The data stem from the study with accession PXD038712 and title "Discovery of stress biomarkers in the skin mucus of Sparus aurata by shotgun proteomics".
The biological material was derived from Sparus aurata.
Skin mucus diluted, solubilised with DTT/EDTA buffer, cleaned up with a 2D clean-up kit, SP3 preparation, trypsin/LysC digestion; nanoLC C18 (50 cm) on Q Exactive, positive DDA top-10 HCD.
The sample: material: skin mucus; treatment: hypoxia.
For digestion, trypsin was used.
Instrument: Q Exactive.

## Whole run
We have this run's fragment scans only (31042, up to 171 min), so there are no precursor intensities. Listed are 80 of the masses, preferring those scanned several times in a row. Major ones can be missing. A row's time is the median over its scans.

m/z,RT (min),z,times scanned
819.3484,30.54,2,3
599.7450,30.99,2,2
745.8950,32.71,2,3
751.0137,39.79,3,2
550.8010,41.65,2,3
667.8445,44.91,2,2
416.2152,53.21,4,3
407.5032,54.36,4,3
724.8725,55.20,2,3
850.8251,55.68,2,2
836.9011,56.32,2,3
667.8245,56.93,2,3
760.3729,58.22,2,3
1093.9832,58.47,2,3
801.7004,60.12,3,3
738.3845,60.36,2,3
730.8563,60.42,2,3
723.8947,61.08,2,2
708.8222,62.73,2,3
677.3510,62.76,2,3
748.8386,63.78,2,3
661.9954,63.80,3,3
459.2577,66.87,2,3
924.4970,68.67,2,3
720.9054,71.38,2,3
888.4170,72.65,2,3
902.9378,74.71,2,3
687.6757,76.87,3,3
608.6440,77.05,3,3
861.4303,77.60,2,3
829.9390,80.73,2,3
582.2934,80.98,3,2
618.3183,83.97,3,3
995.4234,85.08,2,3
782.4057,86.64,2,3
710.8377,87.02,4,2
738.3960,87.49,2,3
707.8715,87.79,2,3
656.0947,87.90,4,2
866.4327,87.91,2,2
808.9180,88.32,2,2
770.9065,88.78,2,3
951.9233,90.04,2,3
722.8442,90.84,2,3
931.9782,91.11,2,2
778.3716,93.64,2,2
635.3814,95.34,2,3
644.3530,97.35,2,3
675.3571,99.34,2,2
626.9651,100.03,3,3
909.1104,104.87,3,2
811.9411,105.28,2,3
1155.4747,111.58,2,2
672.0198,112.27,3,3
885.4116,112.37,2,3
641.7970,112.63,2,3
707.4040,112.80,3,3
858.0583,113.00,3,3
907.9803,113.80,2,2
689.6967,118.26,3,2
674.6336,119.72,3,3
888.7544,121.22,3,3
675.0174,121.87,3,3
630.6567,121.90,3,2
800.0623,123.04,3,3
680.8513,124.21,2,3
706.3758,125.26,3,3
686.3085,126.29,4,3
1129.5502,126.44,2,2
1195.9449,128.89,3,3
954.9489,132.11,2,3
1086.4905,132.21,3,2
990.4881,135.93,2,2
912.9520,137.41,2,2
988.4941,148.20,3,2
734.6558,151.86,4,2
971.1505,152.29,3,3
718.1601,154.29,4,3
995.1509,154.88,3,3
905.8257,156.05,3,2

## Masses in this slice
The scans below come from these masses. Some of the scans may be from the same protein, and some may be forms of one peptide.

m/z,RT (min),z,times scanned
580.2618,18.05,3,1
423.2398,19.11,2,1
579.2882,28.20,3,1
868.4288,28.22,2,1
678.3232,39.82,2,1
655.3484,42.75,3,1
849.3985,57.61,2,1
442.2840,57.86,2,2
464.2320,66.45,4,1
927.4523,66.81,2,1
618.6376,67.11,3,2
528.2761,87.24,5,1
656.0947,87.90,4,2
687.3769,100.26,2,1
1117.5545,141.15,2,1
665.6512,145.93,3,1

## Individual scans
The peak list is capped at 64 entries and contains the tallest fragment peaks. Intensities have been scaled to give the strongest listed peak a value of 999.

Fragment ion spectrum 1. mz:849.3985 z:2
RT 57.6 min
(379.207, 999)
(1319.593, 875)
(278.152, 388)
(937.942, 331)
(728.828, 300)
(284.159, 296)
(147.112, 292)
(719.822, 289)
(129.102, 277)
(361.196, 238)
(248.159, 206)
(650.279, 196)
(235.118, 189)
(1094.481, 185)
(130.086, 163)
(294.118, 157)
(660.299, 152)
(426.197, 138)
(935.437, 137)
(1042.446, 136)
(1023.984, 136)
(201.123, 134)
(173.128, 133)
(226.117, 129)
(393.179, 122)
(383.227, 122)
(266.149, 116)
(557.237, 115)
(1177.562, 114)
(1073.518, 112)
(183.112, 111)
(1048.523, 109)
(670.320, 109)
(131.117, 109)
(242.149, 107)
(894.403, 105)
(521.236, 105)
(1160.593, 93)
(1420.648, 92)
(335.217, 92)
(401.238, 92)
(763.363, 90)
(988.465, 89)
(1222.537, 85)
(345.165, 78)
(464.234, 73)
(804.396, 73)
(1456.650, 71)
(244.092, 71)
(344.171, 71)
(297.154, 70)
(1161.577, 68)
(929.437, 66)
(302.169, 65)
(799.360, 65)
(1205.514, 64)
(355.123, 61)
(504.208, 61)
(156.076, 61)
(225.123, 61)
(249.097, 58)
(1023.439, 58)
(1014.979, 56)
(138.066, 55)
Best hit: LQHPQAEMIEQDMK (prob. 90%)
Source protein: Periplakin (PPL, A0A671V0I1)
Ion assignments:
(379.207, 999) b3
(1319.593, 875) y11
(278.152, 388) y2
(937.942, 331) ?
(728.828, 300) y12++
(284.159, 296) ?
(147.112, 292) y1
(719.822, 289) y12-H2O++
(129.102, 277) y1-H2O
(361.196, 238) b3-H2O
(248.159, 206) ?
(650.279, 196) y5
(235.118, 189) HP internal
(1094.481, 185) y9
(130.086, 163) y1-NH3
(294.118, 157) ?
(660.299, 152) y11++
(426.197, 138) PQAE internal
(935.437, 137) b8
(1042.446, 136) ?
(1023.984, 136) ?
(201.123, 134) ?
(173.128, 133) ?
(226.117, 129) PQ internal
(393.179, 122) y3
(383.227, 122) ?
(266.149, 116) ?
(557.237, 115) PQAEM internal
(1177.562, 114) b10
(1073.518, 112) ?
(183.112, 111) ?
(1048.523, 109) b9
(670.320, 109) PQAEMI internal
(131.117, 109) ?
(242.149, 107) b2
(894.403, 105) y7
(521.236, 105) y4
(1160.593, 93) ?
(1420.648, 92) b12
(335.217, 92) ?
(401.238, 92) ?
(763.363, 90) y6
(988.465, 89) ?
(1222.537, 85) y10
(345.165, 78) ?
(464.234, 73) ?
(804.396, 73) b7
(1456.650, 71) y12
(244.092, 71) QD internal
(344.171, 71) ?
(297.154, 70) PQA internal
(1161.577, 68) ?
(929.437, 66) ?
(302.169, 65) ?
(799.360, 65) ?
(1205.514, 64) y10-NH3
(355.123, 61) ?
(504.208, 61) y4-NH3
(156.076, 61) ?
(225.123, 61) b2-NH3
(249.097, 58) ?
(1023.439, 58) y8
(1014.979, 56) ?
(138.066, 55) ?

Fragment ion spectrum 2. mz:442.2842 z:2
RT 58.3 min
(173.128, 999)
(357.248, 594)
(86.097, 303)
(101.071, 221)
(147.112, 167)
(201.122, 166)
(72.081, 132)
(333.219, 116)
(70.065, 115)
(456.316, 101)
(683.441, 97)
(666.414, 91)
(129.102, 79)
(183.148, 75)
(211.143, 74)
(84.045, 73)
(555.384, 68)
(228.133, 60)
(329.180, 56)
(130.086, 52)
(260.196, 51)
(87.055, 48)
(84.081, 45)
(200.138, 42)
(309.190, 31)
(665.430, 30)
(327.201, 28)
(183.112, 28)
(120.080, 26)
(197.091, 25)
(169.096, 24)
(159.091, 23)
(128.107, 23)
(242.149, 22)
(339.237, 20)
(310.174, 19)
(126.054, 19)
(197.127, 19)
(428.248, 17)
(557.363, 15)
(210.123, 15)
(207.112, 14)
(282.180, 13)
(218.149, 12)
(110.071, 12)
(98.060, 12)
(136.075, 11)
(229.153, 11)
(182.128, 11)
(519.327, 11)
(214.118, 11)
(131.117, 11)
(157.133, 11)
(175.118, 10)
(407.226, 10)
Best hit: SLQVVPLK (prob. 99%)
Source protein: Periplakin (PPL, A0A671V0I1)
Ion assignments:
(173.128, 999) a2
(357.248, 594) y3
(86.097, 303) imm(L/I)
(101.071, 221) imm(Q)
(147.112, 167) y1
(201.122, 166) b2
(72.081, 132) imm(V)
(333.219, 116) ?
(70.065, 115) imm(P)
(456.316, 101) y4
(683.441, 97) y6
(666.414, 91) y6-NH3
(129.102, 79) y1-H2O
(183.148, 75) PL-CO internal
(211.143, 74) PL internal
(84.045, 73) imm(Q-NH3)
(555.384, 68) y5
(228.133, 60) QV internal
(329.180, 56) b3
(130.086, 52) y1-NH3
(260.196, 51) y2
(87.055, 48) ?
(84.081, 45) imm(K-NH3)
(200.138, 42) QV-CO internal
(309.190, 31) ?
(665.430, 30) ?
(327.201, 28) QVV internal
(183.112, 28) b2-H2O
(120.080, 26) ?
(197.091, 25) ?
(169.096, 24) ?
(159.091, 23) ?
(128.107, 23) ?
(242.149, 22) LQ internal
(339.237, 20) y3-H2O
(310.174, 19) ?
(126.054, 19) ?
(197.127, 19) VP internal
(428.248, 17) b4
(557.363, 15) ?
(210.123, 15) ?
(207.112, 14) ?
(282.180, 13) ?
(218.149, 12) ?
(110.071, 12) ?
(98.060, 12) ?
(136.075, 11) ?
(229.153, 11) ?
(182.128, 11) ?
(519.327, 11) ?
(214.118, 11) ?
(131.117, 11) ?
(157.133, 11) ?
(175.118, 10) ?
(407.226, 10) ?

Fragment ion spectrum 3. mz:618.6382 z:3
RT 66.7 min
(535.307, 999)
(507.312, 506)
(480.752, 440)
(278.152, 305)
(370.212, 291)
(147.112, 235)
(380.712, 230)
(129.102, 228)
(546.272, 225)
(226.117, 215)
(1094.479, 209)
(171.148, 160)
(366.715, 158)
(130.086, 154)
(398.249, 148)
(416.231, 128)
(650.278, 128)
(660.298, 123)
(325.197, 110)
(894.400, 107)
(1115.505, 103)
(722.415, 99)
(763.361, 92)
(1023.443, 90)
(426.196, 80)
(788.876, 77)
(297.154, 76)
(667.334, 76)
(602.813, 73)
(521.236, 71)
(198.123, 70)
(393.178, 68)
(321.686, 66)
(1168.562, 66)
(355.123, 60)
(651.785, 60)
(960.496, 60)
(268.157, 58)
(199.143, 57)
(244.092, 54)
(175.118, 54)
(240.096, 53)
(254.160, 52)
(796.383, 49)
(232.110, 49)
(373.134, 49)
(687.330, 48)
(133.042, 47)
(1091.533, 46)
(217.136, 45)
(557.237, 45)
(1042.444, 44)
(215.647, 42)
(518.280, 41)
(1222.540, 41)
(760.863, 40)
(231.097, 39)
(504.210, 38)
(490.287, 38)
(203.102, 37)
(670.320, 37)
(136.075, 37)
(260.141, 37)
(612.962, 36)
Relative to scan 1, the neutral mass is about 156.11 Da heavier. Recurring here: that scan's y4, y5, y6, y7, y8, y9, y10 and y11++. Shifted by that mass: scan 1's b2 to 398.249 (b3 here), b3 to 535.307 (b4 here), b7 to 960.496 (b8 here), b8 to 1091.533 (b9 here).
Best hit: RLQHPQAEMIEQDMK (prob. 99%)
Source protein: Periplakin (PPL, A0A671V0I1)
Ion assignments:
(535.307, 999) b4
(507.312, 506) a4
(480.752, 440) b8++
(278.152, 305) y2
(370.212, 291) ?
(147.112, 235) y1
(380.712, 230) b6++
(129.102, 228) y1-H2O
(546.272, 225) b9++
(226.117, 215) PQ internal
(1094.479, 209) y9
(171.148, 160) ?
(366.715, 158) ?
(130.086, 154) y1-NH3
(398.249, 148) b3
(416.231, 128) b7++
(650.278, 128) y5
(660.298, 123) y11++
(325.197, 110) ?
(894.400, 107) y7
(1115.505, 103) ?
(722.415, 99) ?
(763.361, 92) y6
(1023.443, 90) y8
(426.196, 80) PQAE internal
(788.876, 77) b13++
(297.154, 76) PQA internal
(667.334, 76) b11++
(602.813, 73) b10++
(521.236, 71) y4
(198.123, 70) PQ-CO internal
(393.178, 68) y3
(321.686, 66) ?
(1168.562, 66) ?
(355.123, 60) EQD-H2O internal
(651.785, 60) y11-NH3++
(960.496, 60) b8
(268.157, 58) b4++
(199.143, 57) ?
(244.092, 54) QD internal
(175.118, 54) ?
(240.096, 53) ?
(254.160, 52) ?
(796.383, 49) ?
(232.110, 49) ?
(373.134, 49) EQD internal
(687.330, 48) ?
(133.042, 47) ?
(1091.533, 46) b9
(217.136, 45) ?
(557.237, 45) PQAEM internal
(1042.444, 44) ?
(215.647, 42) ?
(518.280, 41) b4-NH3
(1222.540, 41) y10
(760.863, 40) ?
(231.097, 39) ?
(504.210, 38) y4-NH3
(490.287, 38) ?
(203.102, 37) ?
(670.320, 37) PQAEMI internal
(136.075, 37) ?
(260.141, 37) y2-H2O
(612.962, 36) prec-NH3+++

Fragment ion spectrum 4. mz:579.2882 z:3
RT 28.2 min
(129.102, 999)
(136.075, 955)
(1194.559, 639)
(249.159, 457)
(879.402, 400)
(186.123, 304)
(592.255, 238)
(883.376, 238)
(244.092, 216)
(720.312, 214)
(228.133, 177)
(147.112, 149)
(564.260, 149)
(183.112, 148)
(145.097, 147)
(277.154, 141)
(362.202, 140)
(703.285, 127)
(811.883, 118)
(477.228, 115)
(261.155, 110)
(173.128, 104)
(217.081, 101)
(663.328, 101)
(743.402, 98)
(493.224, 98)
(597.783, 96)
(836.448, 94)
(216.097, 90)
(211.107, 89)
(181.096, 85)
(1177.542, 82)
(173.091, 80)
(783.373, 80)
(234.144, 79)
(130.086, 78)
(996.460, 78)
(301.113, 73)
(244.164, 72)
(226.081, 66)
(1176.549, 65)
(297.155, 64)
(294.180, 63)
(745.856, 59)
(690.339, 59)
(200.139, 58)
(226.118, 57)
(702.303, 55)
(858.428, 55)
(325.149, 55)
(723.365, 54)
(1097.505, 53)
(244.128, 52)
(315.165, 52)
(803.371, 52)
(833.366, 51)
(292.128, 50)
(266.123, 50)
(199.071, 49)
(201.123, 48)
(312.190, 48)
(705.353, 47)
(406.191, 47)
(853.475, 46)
Best hit: INEGKPTLYQDDTNK (prob. 99%)
Source protein: Periplakin (PPL, A0A671V0I1)
Ion assignments:
(129.102, 999) y1-H2O
(136.075, 955) imm(Y)
(1194.559, 639) y10
(249.159, 457) LY-CO internal
(879.402, 400) ?
(186.123, 304) GK internal
(592.255, 238) y5
(883.376, 238) y7
(244.092, 216) NE internal
(720.312, 214) y6
(228.133, 177) b2
(147.112, 149) y1
(564.260, 149) ?
(183.112, 148) ?
(145.097, 147) ?
(277.154, 141) LY internal
(362.202, 140) y3
(703.285, 127) y6-NH3
(811.883, 118) y14++
(477.228, 115) y4
(261.155, 110) y2
(173.128, 104) ?
(217.081, 101) DT internal
(663.328, 101) ?
(743.402, 98) ?
(493.224, 98) ?
(597.783, 96) y10++
(836.448, 94) b8-NH3
(216.097, 90) TN internal
(211.107, 89) b2-NH3
(181.096, 85) ?
(1177.542, 82) y10-NH3
(173.091, 80) y3-NH3++
(783.373, 80) ?
(234.144, 79) ?
(130.086, 78) y1-NH3
(996.460, 78) y8
(301.113, 73) NEG internal
(244.164, 72) ?
(226.081, 66) NE-H2O internal
(1176.549, 65) y10-H2O
(297.155, 64) EGK-H2O internal
(294.180, 63) PTL-H2O internal
(745.856, 59) y13-H2O++
(690.339, 59) y12++
(200.139, 58) a2
(226.118, 57) ?
(702.303, 55) y6-H2O
(858.428, 55) ?
(325.149, 55) ?
(723.365, 54) b7-NH3
(1097.505, 53) y9
(244.128, 52) y2-NH3
(315.165, 52) EGK internal
(803.371, 52) y14-NH3++
(833.366, 51) ?
(292.128, 50) YQ internal
(266.123, 50) ?
(199.071, 49) DT-H2O internal
(201.123, 48) ?
(312.190, 48) PTL internal
(705.353, 47) ?
(406.191, 47) ?
(853.475, 46) b8

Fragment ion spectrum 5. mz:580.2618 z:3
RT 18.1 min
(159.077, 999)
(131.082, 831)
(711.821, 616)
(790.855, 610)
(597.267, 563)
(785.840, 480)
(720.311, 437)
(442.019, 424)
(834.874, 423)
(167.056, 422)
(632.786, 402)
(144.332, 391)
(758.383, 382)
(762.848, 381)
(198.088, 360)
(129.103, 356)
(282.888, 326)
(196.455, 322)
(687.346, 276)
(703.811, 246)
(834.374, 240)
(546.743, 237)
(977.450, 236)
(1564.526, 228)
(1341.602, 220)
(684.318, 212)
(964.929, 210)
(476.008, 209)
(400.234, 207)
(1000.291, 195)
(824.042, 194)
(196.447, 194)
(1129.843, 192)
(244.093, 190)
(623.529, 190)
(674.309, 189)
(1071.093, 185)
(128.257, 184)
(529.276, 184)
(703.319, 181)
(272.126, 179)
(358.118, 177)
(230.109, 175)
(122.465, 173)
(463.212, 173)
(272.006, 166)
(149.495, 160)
Best hit: ASGTGTATDKEEQQC(+57.02)R (prob. 99%)
Source protein: Periplakin (PPL, A0A671V0I1)
Ion assignments:
(159.077, 999) b2
(131.082, 831) a2
(711.821, 616) y12++
(790.855, 610) y14++
(597.267, 563) y9++
(785.840, 480) ?
(720.311, 437) y5
(442.019, 424) ?
(834.874, 423) y15++ iso1
(167.056, 422) ?
(632.786, 402) y10++
(144.332, 391) ?
(758.383, 382) ?
(762.848, 381) ?
(198.088, 360) b3-H2O
(129.103, 356) ?
(282.888, 326) ?
(196.455, 322) ?
(687.346, 276) ?
(703.811, 246) ?
(834.374, 240) y15++
(546.743, 237) y8++
(977.450, 236) y7
(1564.526, 228) ?
(1341.602, 220) ?
(684.318, 212) ?
(964.929, 210) ?
(476.008, 209) ?
(400.234, 207) ?
(1000.291, 195) ?
(824.042, 194) ?
(196.447, 194) ?
(1129.843, 192) ?
(244.093, 190) ?
(623.529, 190) ?
(674.309, 189) y11-H2O++
(1071.093, 185) ?
(128.257, 184) ?
(529.276, 184) ?
(703.319, 181) ?
(272.126, 179) ?
(358.118, 177) ?
(230.109, 175) ?
(122.465, 173) ?
(463.212, 173) y3
(272.006, 166) ?
(149.495, 160) ?

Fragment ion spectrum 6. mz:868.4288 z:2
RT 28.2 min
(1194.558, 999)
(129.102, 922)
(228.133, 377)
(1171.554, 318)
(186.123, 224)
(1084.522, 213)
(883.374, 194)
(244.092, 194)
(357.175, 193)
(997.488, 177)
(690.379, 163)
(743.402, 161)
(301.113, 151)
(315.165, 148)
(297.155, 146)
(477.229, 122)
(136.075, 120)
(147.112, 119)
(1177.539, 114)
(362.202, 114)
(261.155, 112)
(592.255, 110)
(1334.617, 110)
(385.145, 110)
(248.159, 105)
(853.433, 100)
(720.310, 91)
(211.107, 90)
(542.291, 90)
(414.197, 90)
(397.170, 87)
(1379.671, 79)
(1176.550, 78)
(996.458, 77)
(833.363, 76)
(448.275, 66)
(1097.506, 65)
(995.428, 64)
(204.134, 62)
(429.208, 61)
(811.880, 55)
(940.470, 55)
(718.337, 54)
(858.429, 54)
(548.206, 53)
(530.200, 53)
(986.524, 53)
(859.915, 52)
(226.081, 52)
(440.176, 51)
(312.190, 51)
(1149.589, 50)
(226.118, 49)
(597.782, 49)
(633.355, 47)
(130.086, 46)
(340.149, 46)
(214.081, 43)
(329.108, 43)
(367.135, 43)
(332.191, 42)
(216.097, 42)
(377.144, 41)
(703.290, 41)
Same neutral mass as scan 4, at another charge and at about the same time. Shared peaks include that scan's y5, y6, y7, y8, y9, y10, y10++ and y14++.
Best hit: INEGKPTLYQDDTNK (prob. 99%)
Source protein: Periplakin (PPL, A0A671V0I1)
Ion assignments:
(1194.558, 999) y10
(129.102, 922) y1-H2O
(228.133, 377) b2
(1171.554, 318) ?
(186.123, 224) GK internal
(1084.522, 213) ?
(883.374, 194) y7
(244.092, 194) NE internal
(357.175, 193) b3
(997.488, 177) ?
(690.379, 163) ?
(743.402, 161) ?
(301.113, 151) NEG internal
(315.165, 148) EGK internal
(297.155, 146) EGK-H2O internal
(477.229, 122) y4
(136.075, 120) imm(Y)
(147.112, 119) y1
(1177.539, 114) y10-NH3
(362.202, 114) y3
(261.155, 112) y2
(592.255, 110) y5
(1334.617, 110) ?
(385.145, 110) ?
(248.159, 105) ?
(853.433, 100) ?
(720.310, 91) y6
(211.107, 90) b2-NH3
(542.291, 90) b5
(414.197, 90) b4
(397.170, 87) b4-NH3
(1379.671, 79) y12
(1176.550, 78) y10-H2O
(996.458, 77) y8
(833.363, 76) ?
(448.275, 66) ?
(1097.506, 65) y9
(995.428, 64) ?
(204.134, 62) ?
(429.208, 61) NEGK internal
(811.880, 55) y14++
(940.470, 55) ?
(718.337, 54) PTLYQD internal
(858.429, 54) ?
(548.206, 53) ?
(530.200, 53) ?
(986.524, 53) ?
(859.915, 52) prec-NH3++
(226.081, 52) NE-H2O internal
(440.176, 51) ?
(312.190, 51) PTL internal
(1149.589, 50) ?
(226.118, 49) ?
(597.782, 49) y10++
(633.355, 47) ?
(130.086, 46) y1-NH3
(340.149, 46) b3-NH3
(214.081, 43) ?
(329.108, 43) ?
(367.135, 43) ?
(332.191, 42) ?
(216.097, 42) TN internal
(377.144, 41) ?
(703.290, 41) y6-NH3

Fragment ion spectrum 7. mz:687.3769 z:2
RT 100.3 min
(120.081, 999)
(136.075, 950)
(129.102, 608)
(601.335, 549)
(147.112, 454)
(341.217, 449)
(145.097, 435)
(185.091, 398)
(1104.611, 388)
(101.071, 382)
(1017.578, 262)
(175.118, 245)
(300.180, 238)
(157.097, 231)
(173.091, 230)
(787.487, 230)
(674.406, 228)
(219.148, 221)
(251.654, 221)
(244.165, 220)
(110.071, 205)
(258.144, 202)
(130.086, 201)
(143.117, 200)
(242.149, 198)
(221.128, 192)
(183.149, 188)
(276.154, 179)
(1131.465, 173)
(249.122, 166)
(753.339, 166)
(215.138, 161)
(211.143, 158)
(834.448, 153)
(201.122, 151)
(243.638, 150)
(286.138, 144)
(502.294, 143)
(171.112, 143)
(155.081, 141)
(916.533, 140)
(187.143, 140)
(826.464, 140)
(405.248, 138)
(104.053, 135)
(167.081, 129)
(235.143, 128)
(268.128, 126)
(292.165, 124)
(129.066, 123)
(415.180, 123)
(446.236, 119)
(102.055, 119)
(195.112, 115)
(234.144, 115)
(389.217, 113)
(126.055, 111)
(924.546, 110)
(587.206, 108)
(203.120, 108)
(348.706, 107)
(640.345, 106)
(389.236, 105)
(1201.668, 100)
Best hit: TAPSTELTALIEK (prob. 99%)
Source protein: Periplakin (PPL, A0A671V0I1)
Ion assignments:
(120.081, 999) ?
(136.075, 950) ?
(129.102, 608) y1-H2O
(601.335, 549) y11++
(147.112, 454) y1
(341.217, 449) ?
(145.097, 435) a2
(185.091, 398) ?
(1104.611, 388) y10
(101.071, 382) ?
(1017.578, 262) y9
(175.118, 245) ?
(300.180, 238) ?
(157.097, 231) ?
(173.091, 230) b2
(787.487, 230) y7
(674.406, 228) y6
(219.148, 221) ?
(251.654, 221) ?
(244.165, 220) ?
(110.071, 205) ?
(258.144, 202) y2-H2O
(130.086, 201) y1-NH3
(143.117, 200) ?
(242.149, 198) a3
(221.128, 192) ?
(183.149, 188) ?
(276.154, 179) y2
(1131.465, 173) ?
(249.122, 166) ?
(753.339, 166) ?
(215.138, 161) ?
(211.143, 158) ?
(834.448, 153) ?
(201.122, 151) ?
(243.638, 150) ?
(286.138, 144) PST internal
(502.294, 143) ?
(171.112, 143) ?
(155.081, 141) b2-H2O
(916.533, 140) y8
(187.143, 140) ?
(826.464, 140) ?
(405.248, 138) ?
(104.053, 135) ?
(167.081, 129) ?
(235.143, 128) ?
(268.128, 126) PST-H2O internal
(292.165, 124) ?
(129.066, 123) ?
(415.180, 123) PSTE internal
(446.236, 119) ?
(102.055, 119) imm(E)
(195.112, 115) ?
(234.144, 115) ?
(389.217, 113) ?
(126.055, 111) ?
(924.546, 110) ?
(587.206, 108) ?
(203.120, 108) ?
(348.706, 107) ?
(640.345, 106) ?
(389.236, 105) y3
(1201.668, 100) y11

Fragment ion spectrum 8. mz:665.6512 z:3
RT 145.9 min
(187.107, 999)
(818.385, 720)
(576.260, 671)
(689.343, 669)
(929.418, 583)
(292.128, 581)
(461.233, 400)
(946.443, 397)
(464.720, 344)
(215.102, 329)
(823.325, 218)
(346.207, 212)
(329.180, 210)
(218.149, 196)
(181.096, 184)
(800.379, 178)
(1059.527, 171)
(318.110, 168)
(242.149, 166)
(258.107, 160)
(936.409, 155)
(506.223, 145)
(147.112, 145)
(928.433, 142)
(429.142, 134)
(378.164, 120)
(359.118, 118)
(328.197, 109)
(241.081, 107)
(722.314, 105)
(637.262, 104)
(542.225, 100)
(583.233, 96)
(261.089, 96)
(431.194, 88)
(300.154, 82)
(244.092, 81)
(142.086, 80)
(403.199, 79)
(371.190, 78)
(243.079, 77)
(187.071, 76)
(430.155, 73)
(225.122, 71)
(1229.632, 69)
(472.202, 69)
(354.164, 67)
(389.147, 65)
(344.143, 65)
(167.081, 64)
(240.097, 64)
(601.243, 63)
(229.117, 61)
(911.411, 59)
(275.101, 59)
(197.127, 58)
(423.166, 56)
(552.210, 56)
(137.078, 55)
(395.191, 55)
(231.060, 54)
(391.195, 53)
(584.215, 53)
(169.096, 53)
Best hit: DVYQMEGLIQELDDQAK (prob. 99%)
Source protein: Periplakin (PPL, A0A671V0I1)
Ion assignments:
(187.107, 999) a2
(818.385, 720) y7
(576.260, 671) y5
(689.343, 669) y6
(929.418, 583) y8-NH3
(292.128, 581) YQ internal
(461.233, 400) y4
(946.443, 397) y8
(464.720, 344) y8-H2O++
(215.102, 329) b2
(823.325, 218) b7
(346.207, 212) y3
(329.180, 210) y3-NH3
(218.149, 196) y2
(181.096, 184) ?
(800.379, 178) y7-H2O
(1059.527, 171) y9
(318.110, 168) MEG internal
(242.149, 166) IQ internal
(258.107, 160) QE internal
(936.409, 155) b8
(506.223, 145) b4
(147.112, 145) y1
(928.433, 142) y8-H2O
(429.142, 134) ?
(378.164, 120) b3
(359.118, 118) DDQ internal
(328.197, 109) y3-H2O
(241.081, 107) ?
(722.314, 105) ?
(637.262, 104) b5
(542.225, 100) ?
(583.233, 96) ?
(261.089, 96) ME internal
(431.194, 88) MEGL internal
(300.154, 82) EGL internal
(244.092, 81) DQ internal
(142.086, 80) ?
(403.199, 79) ?
(371.190, 78) IQE internal
(243.079, 77) ME-H2O internal
(187.071, 76) EG internal
(430.155, 73) DDQA internal
(225.122, 71) ?
(1229.632, 69) y11
(472.202, 69) LDDQ internal
(354.164, 67) ?
(389.147, 65) QME internal
(344.143, 65) LDD internal
(167.081, 64) ?
(240.097, 64) QE-H2O internal
(601.243, 63) ?
(229.117, 61) LD internal
(911.411, 59) ?
(275.101, 59) ?
(197.127, 58) ?
(423.166, 56) YQM internal
(552.210, 56) YQME internal
(137.078, 55) ?
(395.191, 55) ?
(231.060, 54) DD internal
(391.195, 53) VYQ internal
(584.215, 53) ?
(169.096, 53) ?

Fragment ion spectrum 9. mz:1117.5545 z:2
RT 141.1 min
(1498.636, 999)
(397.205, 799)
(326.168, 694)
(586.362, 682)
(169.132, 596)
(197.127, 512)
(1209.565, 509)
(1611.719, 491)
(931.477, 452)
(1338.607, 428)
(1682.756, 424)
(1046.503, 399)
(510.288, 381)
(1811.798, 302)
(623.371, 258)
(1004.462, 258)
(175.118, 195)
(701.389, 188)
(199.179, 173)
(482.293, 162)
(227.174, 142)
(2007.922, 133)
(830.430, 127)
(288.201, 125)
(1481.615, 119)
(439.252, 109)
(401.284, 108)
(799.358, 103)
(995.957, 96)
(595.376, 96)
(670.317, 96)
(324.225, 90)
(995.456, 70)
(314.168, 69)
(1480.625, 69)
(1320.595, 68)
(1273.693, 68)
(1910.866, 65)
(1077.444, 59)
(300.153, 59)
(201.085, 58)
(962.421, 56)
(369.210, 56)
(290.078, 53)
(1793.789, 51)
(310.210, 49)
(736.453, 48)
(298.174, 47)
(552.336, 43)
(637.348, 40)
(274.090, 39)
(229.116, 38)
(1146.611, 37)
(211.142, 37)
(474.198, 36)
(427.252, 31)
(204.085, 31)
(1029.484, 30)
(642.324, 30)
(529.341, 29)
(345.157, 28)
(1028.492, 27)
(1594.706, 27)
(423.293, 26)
Best hit: LLPVEALC(+57.02)EYDTEDGQILR (prob. 99%)
Source protein: Periplakin (PPL, A0A671V0I1)
Ion assignments:
(1498.636, 999) y12
(397.205, 799) PVEA internal
(326.168, 694) PVE internal
(586.362, 682) y5
(169.132, 596) PV-CO internal
(197.127, 512) PV internal
(1209.565, 509) y10
(1611.719, 491) y13
(931.477, 452) y8
(1338.607, 428) y11
(1682.756, 424) y14
(1046.503, 399) y9
(510.288, 381) PVEAL internal
(1811.798, 302) y15
(623.371, 258) b6
(1004.462, 258) y17++
(175.118, 195) y1
(701.389, 188) y6
(199.179, 173) a2
(482.293, 162) ?
(227.174, 142) b2
(2007.922, 133) y17
(830.430, 127) y7
(288.201, 125) y2
(1481.615, 119) y12-NH3
(439.252, 109) LPVE internal
(401.284, 108) y3
(799.358, 103) ?
(995.957, 96) y17-NH3++
(595.376, 96) a6
(670.317, 96) PVEALC(+57.02) internal
(324.225, 90) b3
(995.456, 70) y17-H2O++
(314.168, 69) EAL internal
(1480.625, 69) y12-H2O
(1320.595, 68) y11-H2O
(1273.693, 68) ?
(1910.866, 65) y16
(1077.444, 59) ?
(300.153, 59) VEA internal
(201.085, 58) EA internal
(962.421, 56) ?
(369.210, 56) ?
(290.078, 53) C(+57.02)E internal
(1793.789, 51) y15-H2O
(310.210, 49) LPV internal
(736.453, 48) b7
(298.174, 47) ?
(552.336, 43) b5
(637.348, 40) ?
(274.090, 39) ?
(229.116, 38) VE internal
(1146.611, 37) ?
(211.142, 37) LP internal
(474.198, 36) EALC(+57.02) internal
(427.252, 31) ?
(204.085, 31) ?
(1029.484, 30) y9-NH3
(642.324, 30) ?
(529.341, 29) y4
(345.157, 28) ALC(+57.02) internal
(1028.492, 27) y9-H2O
(1594.706, 27) y13-NH3
(423.293, 26) b4

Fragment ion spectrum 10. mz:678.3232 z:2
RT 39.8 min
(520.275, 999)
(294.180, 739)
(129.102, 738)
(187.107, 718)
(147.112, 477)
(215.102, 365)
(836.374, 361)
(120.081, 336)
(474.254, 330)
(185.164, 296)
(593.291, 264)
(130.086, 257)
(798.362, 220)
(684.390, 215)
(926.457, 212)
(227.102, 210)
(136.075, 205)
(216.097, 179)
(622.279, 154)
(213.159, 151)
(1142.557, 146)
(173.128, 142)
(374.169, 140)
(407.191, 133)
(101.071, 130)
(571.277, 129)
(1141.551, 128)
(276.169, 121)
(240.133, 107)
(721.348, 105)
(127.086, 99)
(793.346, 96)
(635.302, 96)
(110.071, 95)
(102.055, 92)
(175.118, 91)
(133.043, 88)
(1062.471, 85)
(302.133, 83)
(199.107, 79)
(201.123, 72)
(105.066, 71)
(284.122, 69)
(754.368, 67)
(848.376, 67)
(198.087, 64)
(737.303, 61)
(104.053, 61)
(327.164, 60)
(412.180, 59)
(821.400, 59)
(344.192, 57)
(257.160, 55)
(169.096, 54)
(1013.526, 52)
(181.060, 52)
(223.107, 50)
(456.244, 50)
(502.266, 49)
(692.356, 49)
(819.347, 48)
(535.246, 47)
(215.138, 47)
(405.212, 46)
Best hit: DVSQKYDPEFK (prob. 90%)
Source protein: Periplakin (PPL, A0A671V0I1)
Ion assignments:
(520.275, 999) y4
(294.180, 739) y2
(129.102, 738) y1-H2O
(187.107, 718) a2
(147.112, 477) y1
(215.102, 365) b2
(836.374, 361) b7
(120.081, 336) imm(F)
(474.254, 330) ?
(185.164, 296) ?
(593.291, 264) ?
(130.086, 257) y1-NH3
(798.362, 220) y6
(684.390, 215) ?
(926.457, 212) y7
(227.102, 210) PE internal
(136.075, 205) imm(Y)
(216.097, 179) SQ internal
(622.279, 154) ?
(213.159, 151) ?
(1142.557, 146) ?
(173.128, 142) ?
(374.169, 140) PEF internal
(407.191, 133) KYD internal
(101.071, 130) imm(Q)
(571.277, 129) y9++
(1141.551, 128) y9
(276.169, 121) y2-H2O
(240.133, 107) ?
(721.348, 105) b6
(127.086, 99) ?
(793.346, 96) ?
(635.302, 96) y5
(110.071, 95) ?
(102.055, 92) imm(E)
(175.118, 91) ?
(133.043, 88) ?
(1062.471, 85) b9
(302.133, 83) b3
(199.107, 79) PE-CO internal
(201.123, 72) ?
(105.066, 71) ?
(284.122, 69) b3-H2O
(754.368, 67) ?
(848.376, 67) ?
(198.087, 64) SQ-H2O internal
(737.303, 61) ?
(104.053, 61) ?
(327.164, 60) ?
(412.180, 59) b4-H2O
(821.400, 59) ?
(344.192, 57) SQK internal
(257.160, 55) QK internal
(169.096, 54) ?
(1013.526, 52) ?
(181.060, 52) ?
(223.107, 50) ?
(456.244, 50) ?
(502.266, 49) y4-H2O
(692.356, 49) ?
(819.347, 48) b7-NH3
(535.246, 47) QKYD internal
(215.138, 47) ?
(405.212, 46) y3-H2O
Likely co-fragmented peptide: VLENSQPLPTEK/2 at m/z 677.86, with b2 213.159, b4 456.244, y4 474.254, y6 684.390, y9 1013.526, y10 1142.557

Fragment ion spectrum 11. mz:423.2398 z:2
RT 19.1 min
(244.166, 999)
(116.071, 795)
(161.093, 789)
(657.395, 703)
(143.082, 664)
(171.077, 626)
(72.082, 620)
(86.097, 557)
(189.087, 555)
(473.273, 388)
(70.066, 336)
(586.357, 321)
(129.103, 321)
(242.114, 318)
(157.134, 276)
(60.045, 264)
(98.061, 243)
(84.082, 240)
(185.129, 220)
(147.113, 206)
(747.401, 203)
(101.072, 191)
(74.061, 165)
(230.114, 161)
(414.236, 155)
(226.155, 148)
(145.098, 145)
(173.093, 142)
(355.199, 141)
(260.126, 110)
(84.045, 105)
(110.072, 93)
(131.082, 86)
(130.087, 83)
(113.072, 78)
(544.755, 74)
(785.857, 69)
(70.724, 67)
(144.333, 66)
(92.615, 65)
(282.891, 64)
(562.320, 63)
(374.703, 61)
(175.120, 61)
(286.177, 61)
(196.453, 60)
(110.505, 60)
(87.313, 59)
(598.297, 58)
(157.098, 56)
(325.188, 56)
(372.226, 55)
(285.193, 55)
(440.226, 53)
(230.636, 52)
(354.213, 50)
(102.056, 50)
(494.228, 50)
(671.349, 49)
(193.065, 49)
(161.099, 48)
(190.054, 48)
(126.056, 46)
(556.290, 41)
Best hit: STAITQPK (prob. 99%)
Source protein: Periplakin (PPL, A0A671V0I1)
Ion assignments:
(244.166, 999) y2
(116.071, 795) ?
(161.093, 789) a2
(657.395, 703) y6
(143.082, 664) ?
(171.077, 626) b2-H2O
(72.082, 620) ?
(86.097, 557) imm(L/I)
(189.087, 555) b2
(473.273, 388) y4
(70.066, 336) imm(P)
(586.357, 321) y5
(129.103, 321) y1-H2O
(242.114, 318) b3-H2O
(157.134, 276) AI-CO internal
(60.045, 264) a1
(98.061, 243) ?
(84.082, 240) imm(K-NH3)
(185.129, 220) AI internal
(147.113, 206) y1
(747.401, 203) ?
(101.072, 191) imm(Q)
(74.061, 165) imm(T)
(230.114, 161) TQ internal
(414.236, 155) prec-H2O++
(226.155, 148) y2-H2O
(145.098, 145) TA-CO internal
(173.093, 142) TA internal
(355.199, 141) b4-H2O
(260.126, 110) b3
(84.045, 105) imm(Q-NH3)
(110.072, 93) ?
(131.082, 86) ?
(130.087, 83) y1-NH3
(113.072, 78) ?
(544.755, 74) ?
(785.857, 69) ?
(70.724, 67) ?
(144.333, 66) ?
(92.615, 65) ?
(282.891, 64) ?
(562.320, 63) ?
(374.703, 61) ?
(175.120, 61) ?
(286.177, 61) TAI internal
(196.453, 60) ?
(110.505, 60) ?
(87.313, 59) ?
(598.297, 58) ?
(157.098, 56) ?
(325.188, 56) ?
(372.226, 55) y3
(285.193, 55) ?
(440.226, 53) ?
(230.636, 52) ?
(354.213, 50) y3-H2O
(102.056, 50) ?
(494.228, 50) ?
(671.349, 49) ?
(193.065, 49) ?
(161.099, 48) ?
(190.054, 48) ?
(126.056, 46) ?
(556.290, 41) ?

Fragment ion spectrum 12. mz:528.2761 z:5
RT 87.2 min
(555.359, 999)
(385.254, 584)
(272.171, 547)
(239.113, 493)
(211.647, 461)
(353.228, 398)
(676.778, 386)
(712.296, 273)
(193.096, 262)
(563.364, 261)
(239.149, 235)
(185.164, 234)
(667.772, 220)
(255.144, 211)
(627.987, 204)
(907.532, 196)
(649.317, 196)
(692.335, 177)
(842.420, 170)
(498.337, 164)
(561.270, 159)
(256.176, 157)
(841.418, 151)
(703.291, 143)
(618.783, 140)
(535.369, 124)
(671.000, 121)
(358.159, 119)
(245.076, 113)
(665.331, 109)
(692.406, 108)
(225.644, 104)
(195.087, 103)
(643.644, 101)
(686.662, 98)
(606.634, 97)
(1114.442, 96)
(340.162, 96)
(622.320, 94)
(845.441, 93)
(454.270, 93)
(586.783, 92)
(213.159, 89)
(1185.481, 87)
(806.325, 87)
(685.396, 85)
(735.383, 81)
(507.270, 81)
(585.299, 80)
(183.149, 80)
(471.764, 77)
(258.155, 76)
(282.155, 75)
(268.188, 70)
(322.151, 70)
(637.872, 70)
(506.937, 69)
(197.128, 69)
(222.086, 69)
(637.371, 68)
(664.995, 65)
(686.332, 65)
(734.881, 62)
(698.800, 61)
Best hit: VRPPLEQSRPLQDSADRLQEM(+15.99)R (prob. 99%)
Source protein: Periplakin (PPL, A0A671V0I1)
Ion assignments:
(555.359, 999) ?
(385.254, 584) ?
(272.171, 547) ?
(239.113, 493) ?
(211.647, 461) ?
(353.228, 398) b3
(676.778, 386) ?
(712.296, 273) ?
(193.096, 262) ?
(563.364, 261) b5
(239.149, 235) b2-NH3
(185.164, 234) ?
(667.772, 220) ?
(255.144, 211) ?
(627.987, 204) ?
(907.532, 196) ?
(649.317, 196) y16+++
(692.335, 177) y5
(842.420, 170) ?
(498.337, 164) ?
(561.270, 159) y9++
(256.176, 157) b2
(841.418, 151) ?
(703.291, 143) ?
(618.783, 140) y10++
(535.369, 124) a5
(671.000, 121) ?
(358.159, 119) ?
(245.076, 113) ?
(665.331, 109) ?
(692.406, 108) b6
(225.644, 104) b4++
(195.087, 103) ?
(643.644, 101) ?
(686.662, 98) ?
(606.634, 97) y15+++
(1114.442, 96) ?
(340.162, 96) ?
(622.320, 94) ?
(845.441, 93) ?
(454.270, 93) ?
(586.783, 92) y10-CH4SO++
(213.159, 89) ?
(1185.481, 87) ?
(806.325, 87) ?
(685.396, 85) ?
(735.383, 81) ?
(507.270, 81) ?
(585.299, 80) ?
(183.149, 80) ?
(471.764, 77) ?
(258.155, 76) y2-CH4SO
(282.155, 75) ?
(268.188, 70) ?
(322.151, 70) y2
(637.872, 70) b11++ iso1
(506.937, 69) ?
(197.128, 69) ?
(222.086, 69) ?
(637.371, 68) b11++
(664.995, 65) ?
(686.332, 65) ?
(734.881, 62) ?
(698.800, 61) ?
Likely co-fragmented peptide: THTMEGNLHDTDAMGIIPR/4 at m/z 528.00, with b2 239.113, y2 272.171, b3 340.162, y3 385.254, y4 498.337, y5 555.359

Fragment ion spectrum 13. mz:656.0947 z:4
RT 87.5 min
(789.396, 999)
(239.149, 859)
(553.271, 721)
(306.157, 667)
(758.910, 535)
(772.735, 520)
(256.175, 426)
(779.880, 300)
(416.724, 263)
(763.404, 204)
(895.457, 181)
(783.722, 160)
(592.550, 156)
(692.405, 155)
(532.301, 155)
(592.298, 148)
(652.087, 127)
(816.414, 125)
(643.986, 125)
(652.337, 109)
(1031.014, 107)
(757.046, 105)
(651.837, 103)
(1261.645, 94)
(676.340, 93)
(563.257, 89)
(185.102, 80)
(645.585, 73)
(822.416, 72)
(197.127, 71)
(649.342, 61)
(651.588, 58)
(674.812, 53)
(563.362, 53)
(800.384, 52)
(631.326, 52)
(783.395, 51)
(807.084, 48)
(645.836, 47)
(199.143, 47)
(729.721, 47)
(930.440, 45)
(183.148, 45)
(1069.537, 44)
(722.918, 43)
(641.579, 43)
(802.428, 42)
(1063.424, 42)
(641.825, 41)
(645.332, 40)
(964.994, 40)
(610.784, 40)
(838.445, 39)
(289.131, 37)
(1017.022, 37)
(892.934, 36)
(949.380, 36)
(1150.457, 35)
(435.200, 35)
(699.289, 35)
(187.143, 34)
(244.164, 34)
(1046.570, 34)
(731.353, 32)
Relative to scan 12, the neutral mass is about 15.99 Da lighter. Recurring here: that scan's b2, b5 and b6. Moved by the same mass, divided by the ion's charge: that scan's y2 to 306.157, y5 to 676.340, y9++ to 553.271, y10++ to 610.784, y16+++ to 643.986.
Best hit: VRPPLEQSRPLQDSADRLQEMR (prob. 99%)
Source protein: Periplakin (PPL, A0A671V0I1)
Ion assignments:
(789.396, 999) y20+++
(239.149, 859) b2-NH3
(553.271, 721) y9++
(306.157, 667) y2
(758.910, 535) b13++
(772.735, 520) b20+++
(256.175, 426) b2
(779.880, 300) y13++
(416.724, 263) y6++
(763.404, 204) ?
(895.457, 181) b16++
(783.722, 160) ?
(592.550, 156) y20++++ iso1
(692.405, 155) b6
(532.301, 155) b9++
(592.298, 148) y20++++
(652.087, 127) prec-NH3++++ iso1
(816.414, 125) b21+++
(643.986, 125) y16+++
(652.337, 109) prec-NH3++++ iso2
(1031.014, 107) ?
(757.046, 105) y19+++
(651.837, 103) prec-NH3++++
(1261.645, 94) y21++
(676.340, 93) y5
(563.257, 89) y4
(185.102, 80) ?
(645.585, 73) ?
(822.416, 72) ?
(197.127, 71) ?
(649.342, 61) b17+++
(651.588, 58) prec-H2O++++
(674.812, 53) y11++
(563.362, 53) b5
(800.384, 52) ?
(631.326, 52) y21++++
(783.395, 51) ?
(807.084, 48) ?
(645.836, 47) ?
(199.143, 47) ?
(729.721, 47) b19+++
(930.440, 45) y7-NH3
(183.148, 45) ?
(1069.537, 44) ?
(722.918, 43) ?
(641.579, 43) ?
(802.428, 42) b14++
(1063.424, 42) ?
(641.825, 41) ?
(645.332, 40) ?
(964.994, 40) b17-NH3++
(610.784, 40) y10++
(838.445, 39) ?
(289.131, 37) y2-NH3
(1017.022, 37) ?
(892.934, 36) y15-NH3++
(949.380, 36) ?
(1150.457, 35) ?
(435.200, 35) y3
(699.289, 35) ?
(187.143, 34) ?
(244.164, 34) ?
(1046.570, 34) b9-NH3
(731.353, 32) y12++

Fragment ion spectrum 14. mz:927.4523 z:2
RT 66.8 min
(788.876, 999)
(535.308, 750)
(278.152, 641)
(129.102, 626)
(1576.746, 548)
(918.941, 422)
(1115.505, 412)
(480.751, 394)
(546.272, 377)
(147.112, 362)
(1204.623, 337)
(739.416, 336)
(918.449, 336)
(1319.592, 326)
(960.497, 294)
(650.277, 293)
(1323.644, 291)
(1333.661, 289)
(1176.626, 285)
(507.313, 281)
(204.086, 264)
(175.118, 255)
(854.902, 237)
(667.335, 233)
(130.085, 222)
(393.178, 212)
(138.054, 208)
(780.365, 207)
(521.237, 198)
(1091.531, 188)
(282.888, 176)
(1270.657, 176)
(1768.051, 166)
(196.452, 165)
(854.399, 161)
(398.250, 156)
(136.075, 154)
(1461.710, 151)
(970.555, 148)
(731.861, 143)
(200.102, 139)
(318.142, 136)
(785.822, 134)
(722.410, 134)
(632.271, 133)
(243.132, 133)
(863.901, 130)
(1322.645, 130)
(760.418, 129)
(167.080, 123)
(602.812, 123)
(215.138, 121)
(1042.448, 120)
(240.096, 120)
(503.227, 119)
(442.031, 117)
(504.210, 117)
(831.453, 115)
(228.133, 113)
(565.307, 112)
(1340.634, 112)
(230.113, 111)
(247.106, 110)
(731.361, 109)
Same neutral mass as scan 3, at another charge and at about the same time. The peaks in common include scan 3's b10++, b11++, b13++, y1, y2, y3, y4 and y5.
Best hit: RLQHPQAEMIEQDMK (prob. 99%)
Source protein: Periplakin (PPL, A0A671V0I1)
Ion assignments:
(788.876, 999) b13++
(535.308, 750) b4
(278.152, 641) y2
(129.102, 626) y1-H2O
(1576.746, 548) b13
(918.941, 422) prec-NH3++
(1115.505, 412) ?
(480.751, 394) b8++
(546.272, 377) b9++
(147.112, 362) y1
(1204.623, 337) b10
(739.416, 336) ?
(918.449, 336) prec-H2O++
(1319.592, 326) y11
(960.497, 294) b8
(650.277, 293) y5
(1323.644, 291) ?
(1333.661, 289) b11
(1176.626, 285) a10
(507.313, 281) a4
(204.086, 264) ?
(175.118, 255) ?
(854.902, 237) b14++ iso1
(667.335, 233) b11++
(130.085, 222) y1-NH3
(393.178, 212) y3
(138.054, 208) ?
(780.365, 207) b13-NH3++
(521.237, 198) y4
(1091.531, 188) b9
(282.888, 176) ?
(1270.657, 176) ?
(1768.051, 166) ?
(196.452, 165) ?
(854.399, 161) b14++
(398.250, 156) b3
(136.075, 154) ?
(1461.710, 151) b12
(970.555, 148) ?
(731.861, 143) b12++ iso1
(200.102, 139) QA internal
(318.142, 136) ?
(785.822, 134) ?
(722.410, 134) ?
(632.271, 133) y5-H2O
(243.132, 133) IE internal
(863.901, 130) ?
(1322.645, 130) ?
(760.418, 129) b6
(167.080, 123) ?
(602.812, 123) b10++
(215.138, 121) IE-CO internal
(1042.448, 120) ?
(240.096, 120) ?
(503.227, 119) y4-H2O
(442.031, 117) ?
(504.210, 117) y4-NH3
(831.453, 115) b7
(228.133, 113) ?
(565.307, 112) ?
(1340.634, 112) ?
(230.113, 111) ?
(247.106, 110) ?
(731.361, 109) b12++

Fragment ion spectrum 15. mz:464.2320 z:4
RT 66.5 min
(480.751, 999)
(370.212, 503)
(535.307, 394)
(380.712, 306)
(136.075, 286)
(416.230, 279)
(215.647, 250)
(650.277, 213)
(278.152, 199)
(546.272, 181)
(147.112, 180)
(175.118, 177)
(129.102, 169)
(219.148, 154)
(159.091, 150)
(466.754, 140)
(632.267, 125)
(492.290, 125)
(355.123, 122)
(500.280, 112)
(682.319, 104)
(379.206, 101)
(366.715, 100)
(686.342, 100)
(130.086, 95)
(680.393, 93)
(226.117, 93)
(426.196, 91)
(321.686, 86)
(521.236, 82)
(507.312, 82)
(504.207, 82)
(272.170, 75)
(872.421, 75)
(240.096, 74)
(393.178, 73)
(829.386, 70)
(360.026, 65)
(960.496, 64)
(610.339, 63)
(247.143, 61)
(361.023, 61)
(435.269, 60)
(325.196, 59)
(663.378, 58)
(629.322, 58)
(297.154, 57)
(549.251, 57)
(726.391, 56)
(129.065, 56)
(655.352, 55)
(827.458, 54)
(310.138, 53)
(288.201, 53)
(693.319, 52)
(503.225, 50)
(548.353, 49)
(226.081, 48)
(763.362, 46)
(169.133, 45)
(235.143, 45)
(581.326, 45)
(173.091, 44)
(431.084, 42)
Same neutral mass as scan 3, at another charge and at about the same time. The peaks in common include that scan's b8++, b9++, y1, y2, y3, y4, y5 and y6.
Best hit: RLQHPQAEMIEQDMK (prob. 99%)
Source protein: Periplakin (PPL, A0A671V0I1)
Ion assignments:
(480.751, 999) b8++
(370.212, 503) ?
(535.307, 394) b4
(380.712, 306) b6++
(136.075, 286) ?
(416.230, 279) b7++
(215.647, 250) ?
(650.277, 213) y5
(278.152, 199) y2
(546.272, 181) b9++
(147.112, 180) y1
(175.118, 177) ?
(129.102, 169) y1-H2O
(219.148, 154) ?
(159.091, 150) ?
(466.754, 140) ?
(632.267, 125) y5-H2O
(492.290, 125) ?
(355.123, 122) ?
(500.280, 112) ?
(682.319, 104) ?
(379.206, 101) LQH internal
(366.715, 100) ?
(686.342, 100) ?
(130.086, 95) y1-NH3
(680.393, 93) ?
(226.117, 93) PQ internal
(426.196, 91) PQAE internal
(321.686, 86) ?
(521.236, 82) y4
(507.312, 82) a4
(504.207, 82) y4-NH3
(272.170, 75) ?
(872.421, 75) ?
(240.096, 74) ?
(393.178, 73) y3
(829.386, 70) ?
(360.026, 65) ?
(960.496, 64) b8
(610.339, 63) ?
(247.143, 61) ?
(361.023, 61) ?
(435.269, 60) ?
(325.196, 59) ?
(663.378, 58) ?
(629.322, 58) ?
(297.154, 57) PQA internal
(549.251, 57) ?
(726.391, 56) ?
(129.065, 56) ?
(655.352, 55) ?
(827.458, 54) ?
(310.138, 53) ?
(288.201, 53) ?
(693.319, 52) ?
(503.225, 50) y4-H2O
(548.353, 49) ?
(226.081, 48) ?
(763.362, 46) y6
(169.133, 45) ?
(235.143, 45) ?
(581.326, 45) ?
(173.091, 44) ?
(431.084, 42) ?

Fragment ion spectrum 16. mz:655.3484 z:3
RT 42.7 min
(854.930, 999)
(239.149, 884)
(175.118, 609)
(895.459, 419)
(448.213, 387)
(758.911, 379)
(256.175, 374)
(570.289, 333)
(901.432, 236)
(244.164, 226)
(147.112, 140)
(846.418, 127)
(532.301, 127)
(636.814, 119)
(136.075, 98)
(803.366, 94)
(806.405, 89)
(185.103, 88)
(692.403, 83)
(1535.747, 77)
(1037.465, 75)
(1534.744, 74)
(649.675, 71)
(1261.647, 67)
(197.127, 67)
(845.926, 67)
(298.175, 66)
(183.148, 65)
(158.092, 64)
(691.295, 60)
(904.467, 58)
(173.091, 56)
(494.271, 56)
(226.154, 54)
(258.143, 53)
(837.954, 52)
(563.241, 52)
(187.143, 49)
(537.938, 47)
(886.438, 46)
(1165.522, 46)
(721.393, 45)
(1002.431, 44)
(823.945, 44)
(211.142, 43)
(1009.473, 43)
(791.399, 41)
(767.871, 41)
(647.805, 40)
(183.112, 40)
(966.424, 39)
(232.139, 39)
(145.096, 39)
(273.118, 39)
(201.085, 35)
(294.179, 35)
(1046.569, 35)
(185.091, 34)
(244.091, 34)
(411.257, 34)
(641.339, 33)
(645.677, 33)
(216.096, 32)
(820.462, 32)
Against scan 13, the neutral mass is about 657.33 Da lighter. The peaks in common include that scan's b2, b6, b9++, b13++ and b16++. Moved by the same mass, divided by the ion's charge: that scan's y19+++ to 537.938 (y14+++ here), y20+++ to 570.289 (y15+++ here).
Best hit: VRPPLEQSRPLQDSADR (prob. 99%)
Source protein: Periplakin (PPL, A0A671V0I1)
Ion assignments:
(854.930, 999) y15++
(239.149, 884) b2-NH3
(175.118, 609) y1
(895.459, 419) b16++
(448.213, 387) y4
(758.911, 379) b13++
(256.175, 374) b2
(570.289, 333) y15+++
(901.432, 236) y8
(244.164, 226) ?
(147.112, 140) ?
(846.418, 127) y15-NH3++
(532.301, 127) b9++
(636.814, 119) y11++
(136.075, 98) ?
(803.366, 94) ?
(806.405, 89) y14++
(185.103, 88) ?
(692.403, 83) b6
(1535.747, 77) ?
(1037.465, 75) ?
(1534.744, 74) ?
(649.675, 71) prec-NH3+++
(1261.647, 67) ?
(197.127, 67) ?
(845.926, 67) y15-H2O++
(298.175, 66) ?
(183.148, 65) PL-CO internal
(158.092, 64) y1-NH3
(691.295, 60) y6
(904.467, 58) ?
(173.091, 56) ?
(494.271, 56) ?
(226.154, 54) ?
(258.143, 53) ?
(837.954, 52) ?
(563.241, 52) y5
(187.143, 49) ?
(537.938, 47) y14+++
(886.438, 46) ?
(1165.522, 46) ?
(721.393, 45) ?
(1002.431, 44) ?
(823.945, 44) ?
(211.142, 43) PL internal
(1009.473, 43) ?
(791.399, 41) ?
(767.871, 41) ?
(647.805, 40) ?
(183.112, 40) ?
(966.424, 39) ?
(232.139, 39) ?
(145.096, 39) ?
(273.118, 39) y2-NH3
(201.085, 35) ?
(294.179, 35) ?
(1046.569, 35) b9-NH3
(185.091, 34) ?
(244.091, 34) QD internal
(411.257, 34) ?
(641.339, 33) ?
(645.677, 33) ?
(216.096, 32) y4-NH3++
(820.462, 32) b7
Likely co-fragmented peptide: GRTDLMEYAQK/2 at m/z 656.32, with y1 147.112, b7 803.366, b8 966.424, b9 1037.465, b10 1165.522

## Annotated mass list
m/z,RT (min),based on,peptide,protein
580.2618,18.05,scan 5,ASGTGTATDKEEQQC(+57.02)R,PPL
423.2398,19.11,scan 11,STAITQPK,PPL
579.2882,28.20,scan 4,INEGKPTLYQDDTNK,PPL
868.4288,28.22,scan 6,INEGKPTLYQDDTNK,PPL
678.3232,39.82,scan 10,DVSQKYDPEFK,PPL
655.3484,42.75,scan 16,VRPPLEQSRPLQDSADR,PPL
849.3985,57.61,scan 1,LQHPQAEMIEQDMK,PPL
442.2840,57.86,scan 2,SLQVVPLK,PPL
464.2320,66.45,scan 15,RLQHPQAEMIEQDMK,PPL
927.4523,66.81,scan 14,RLQHPQAEMIEQDMK,PPL
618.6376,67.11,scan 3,RLQHPQAEMIEQDMK,PPL
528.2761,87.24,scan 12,VRPPLEQSRPLQDSADRLQEM(+15.99)R,PPL
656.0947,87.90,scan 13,VRPPLEQSRPLQDSADRLQEMR,PPL
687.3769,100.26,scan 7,TAPSTELTALIEK,PPL
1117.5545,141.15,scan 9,LLPVEALC(+57.02)EYDTEDGQILR,PPL
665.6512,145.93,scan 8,DVYQMEGLIQELDDQAK,PPL

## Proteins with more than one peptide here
- Scans 1, 2, 3, 4, 5, 6, 7, 8, 9, 10, 11, 12, 13, 14, 15 and 16: 12 peptides of Periplakin (PPL, A0A671V0I1). These scans cover residues 8-15, 17-29, 55-69, 90-104, 338-365, 381-388, 397-415, 490-505 and 529-550 of its 1758 residues.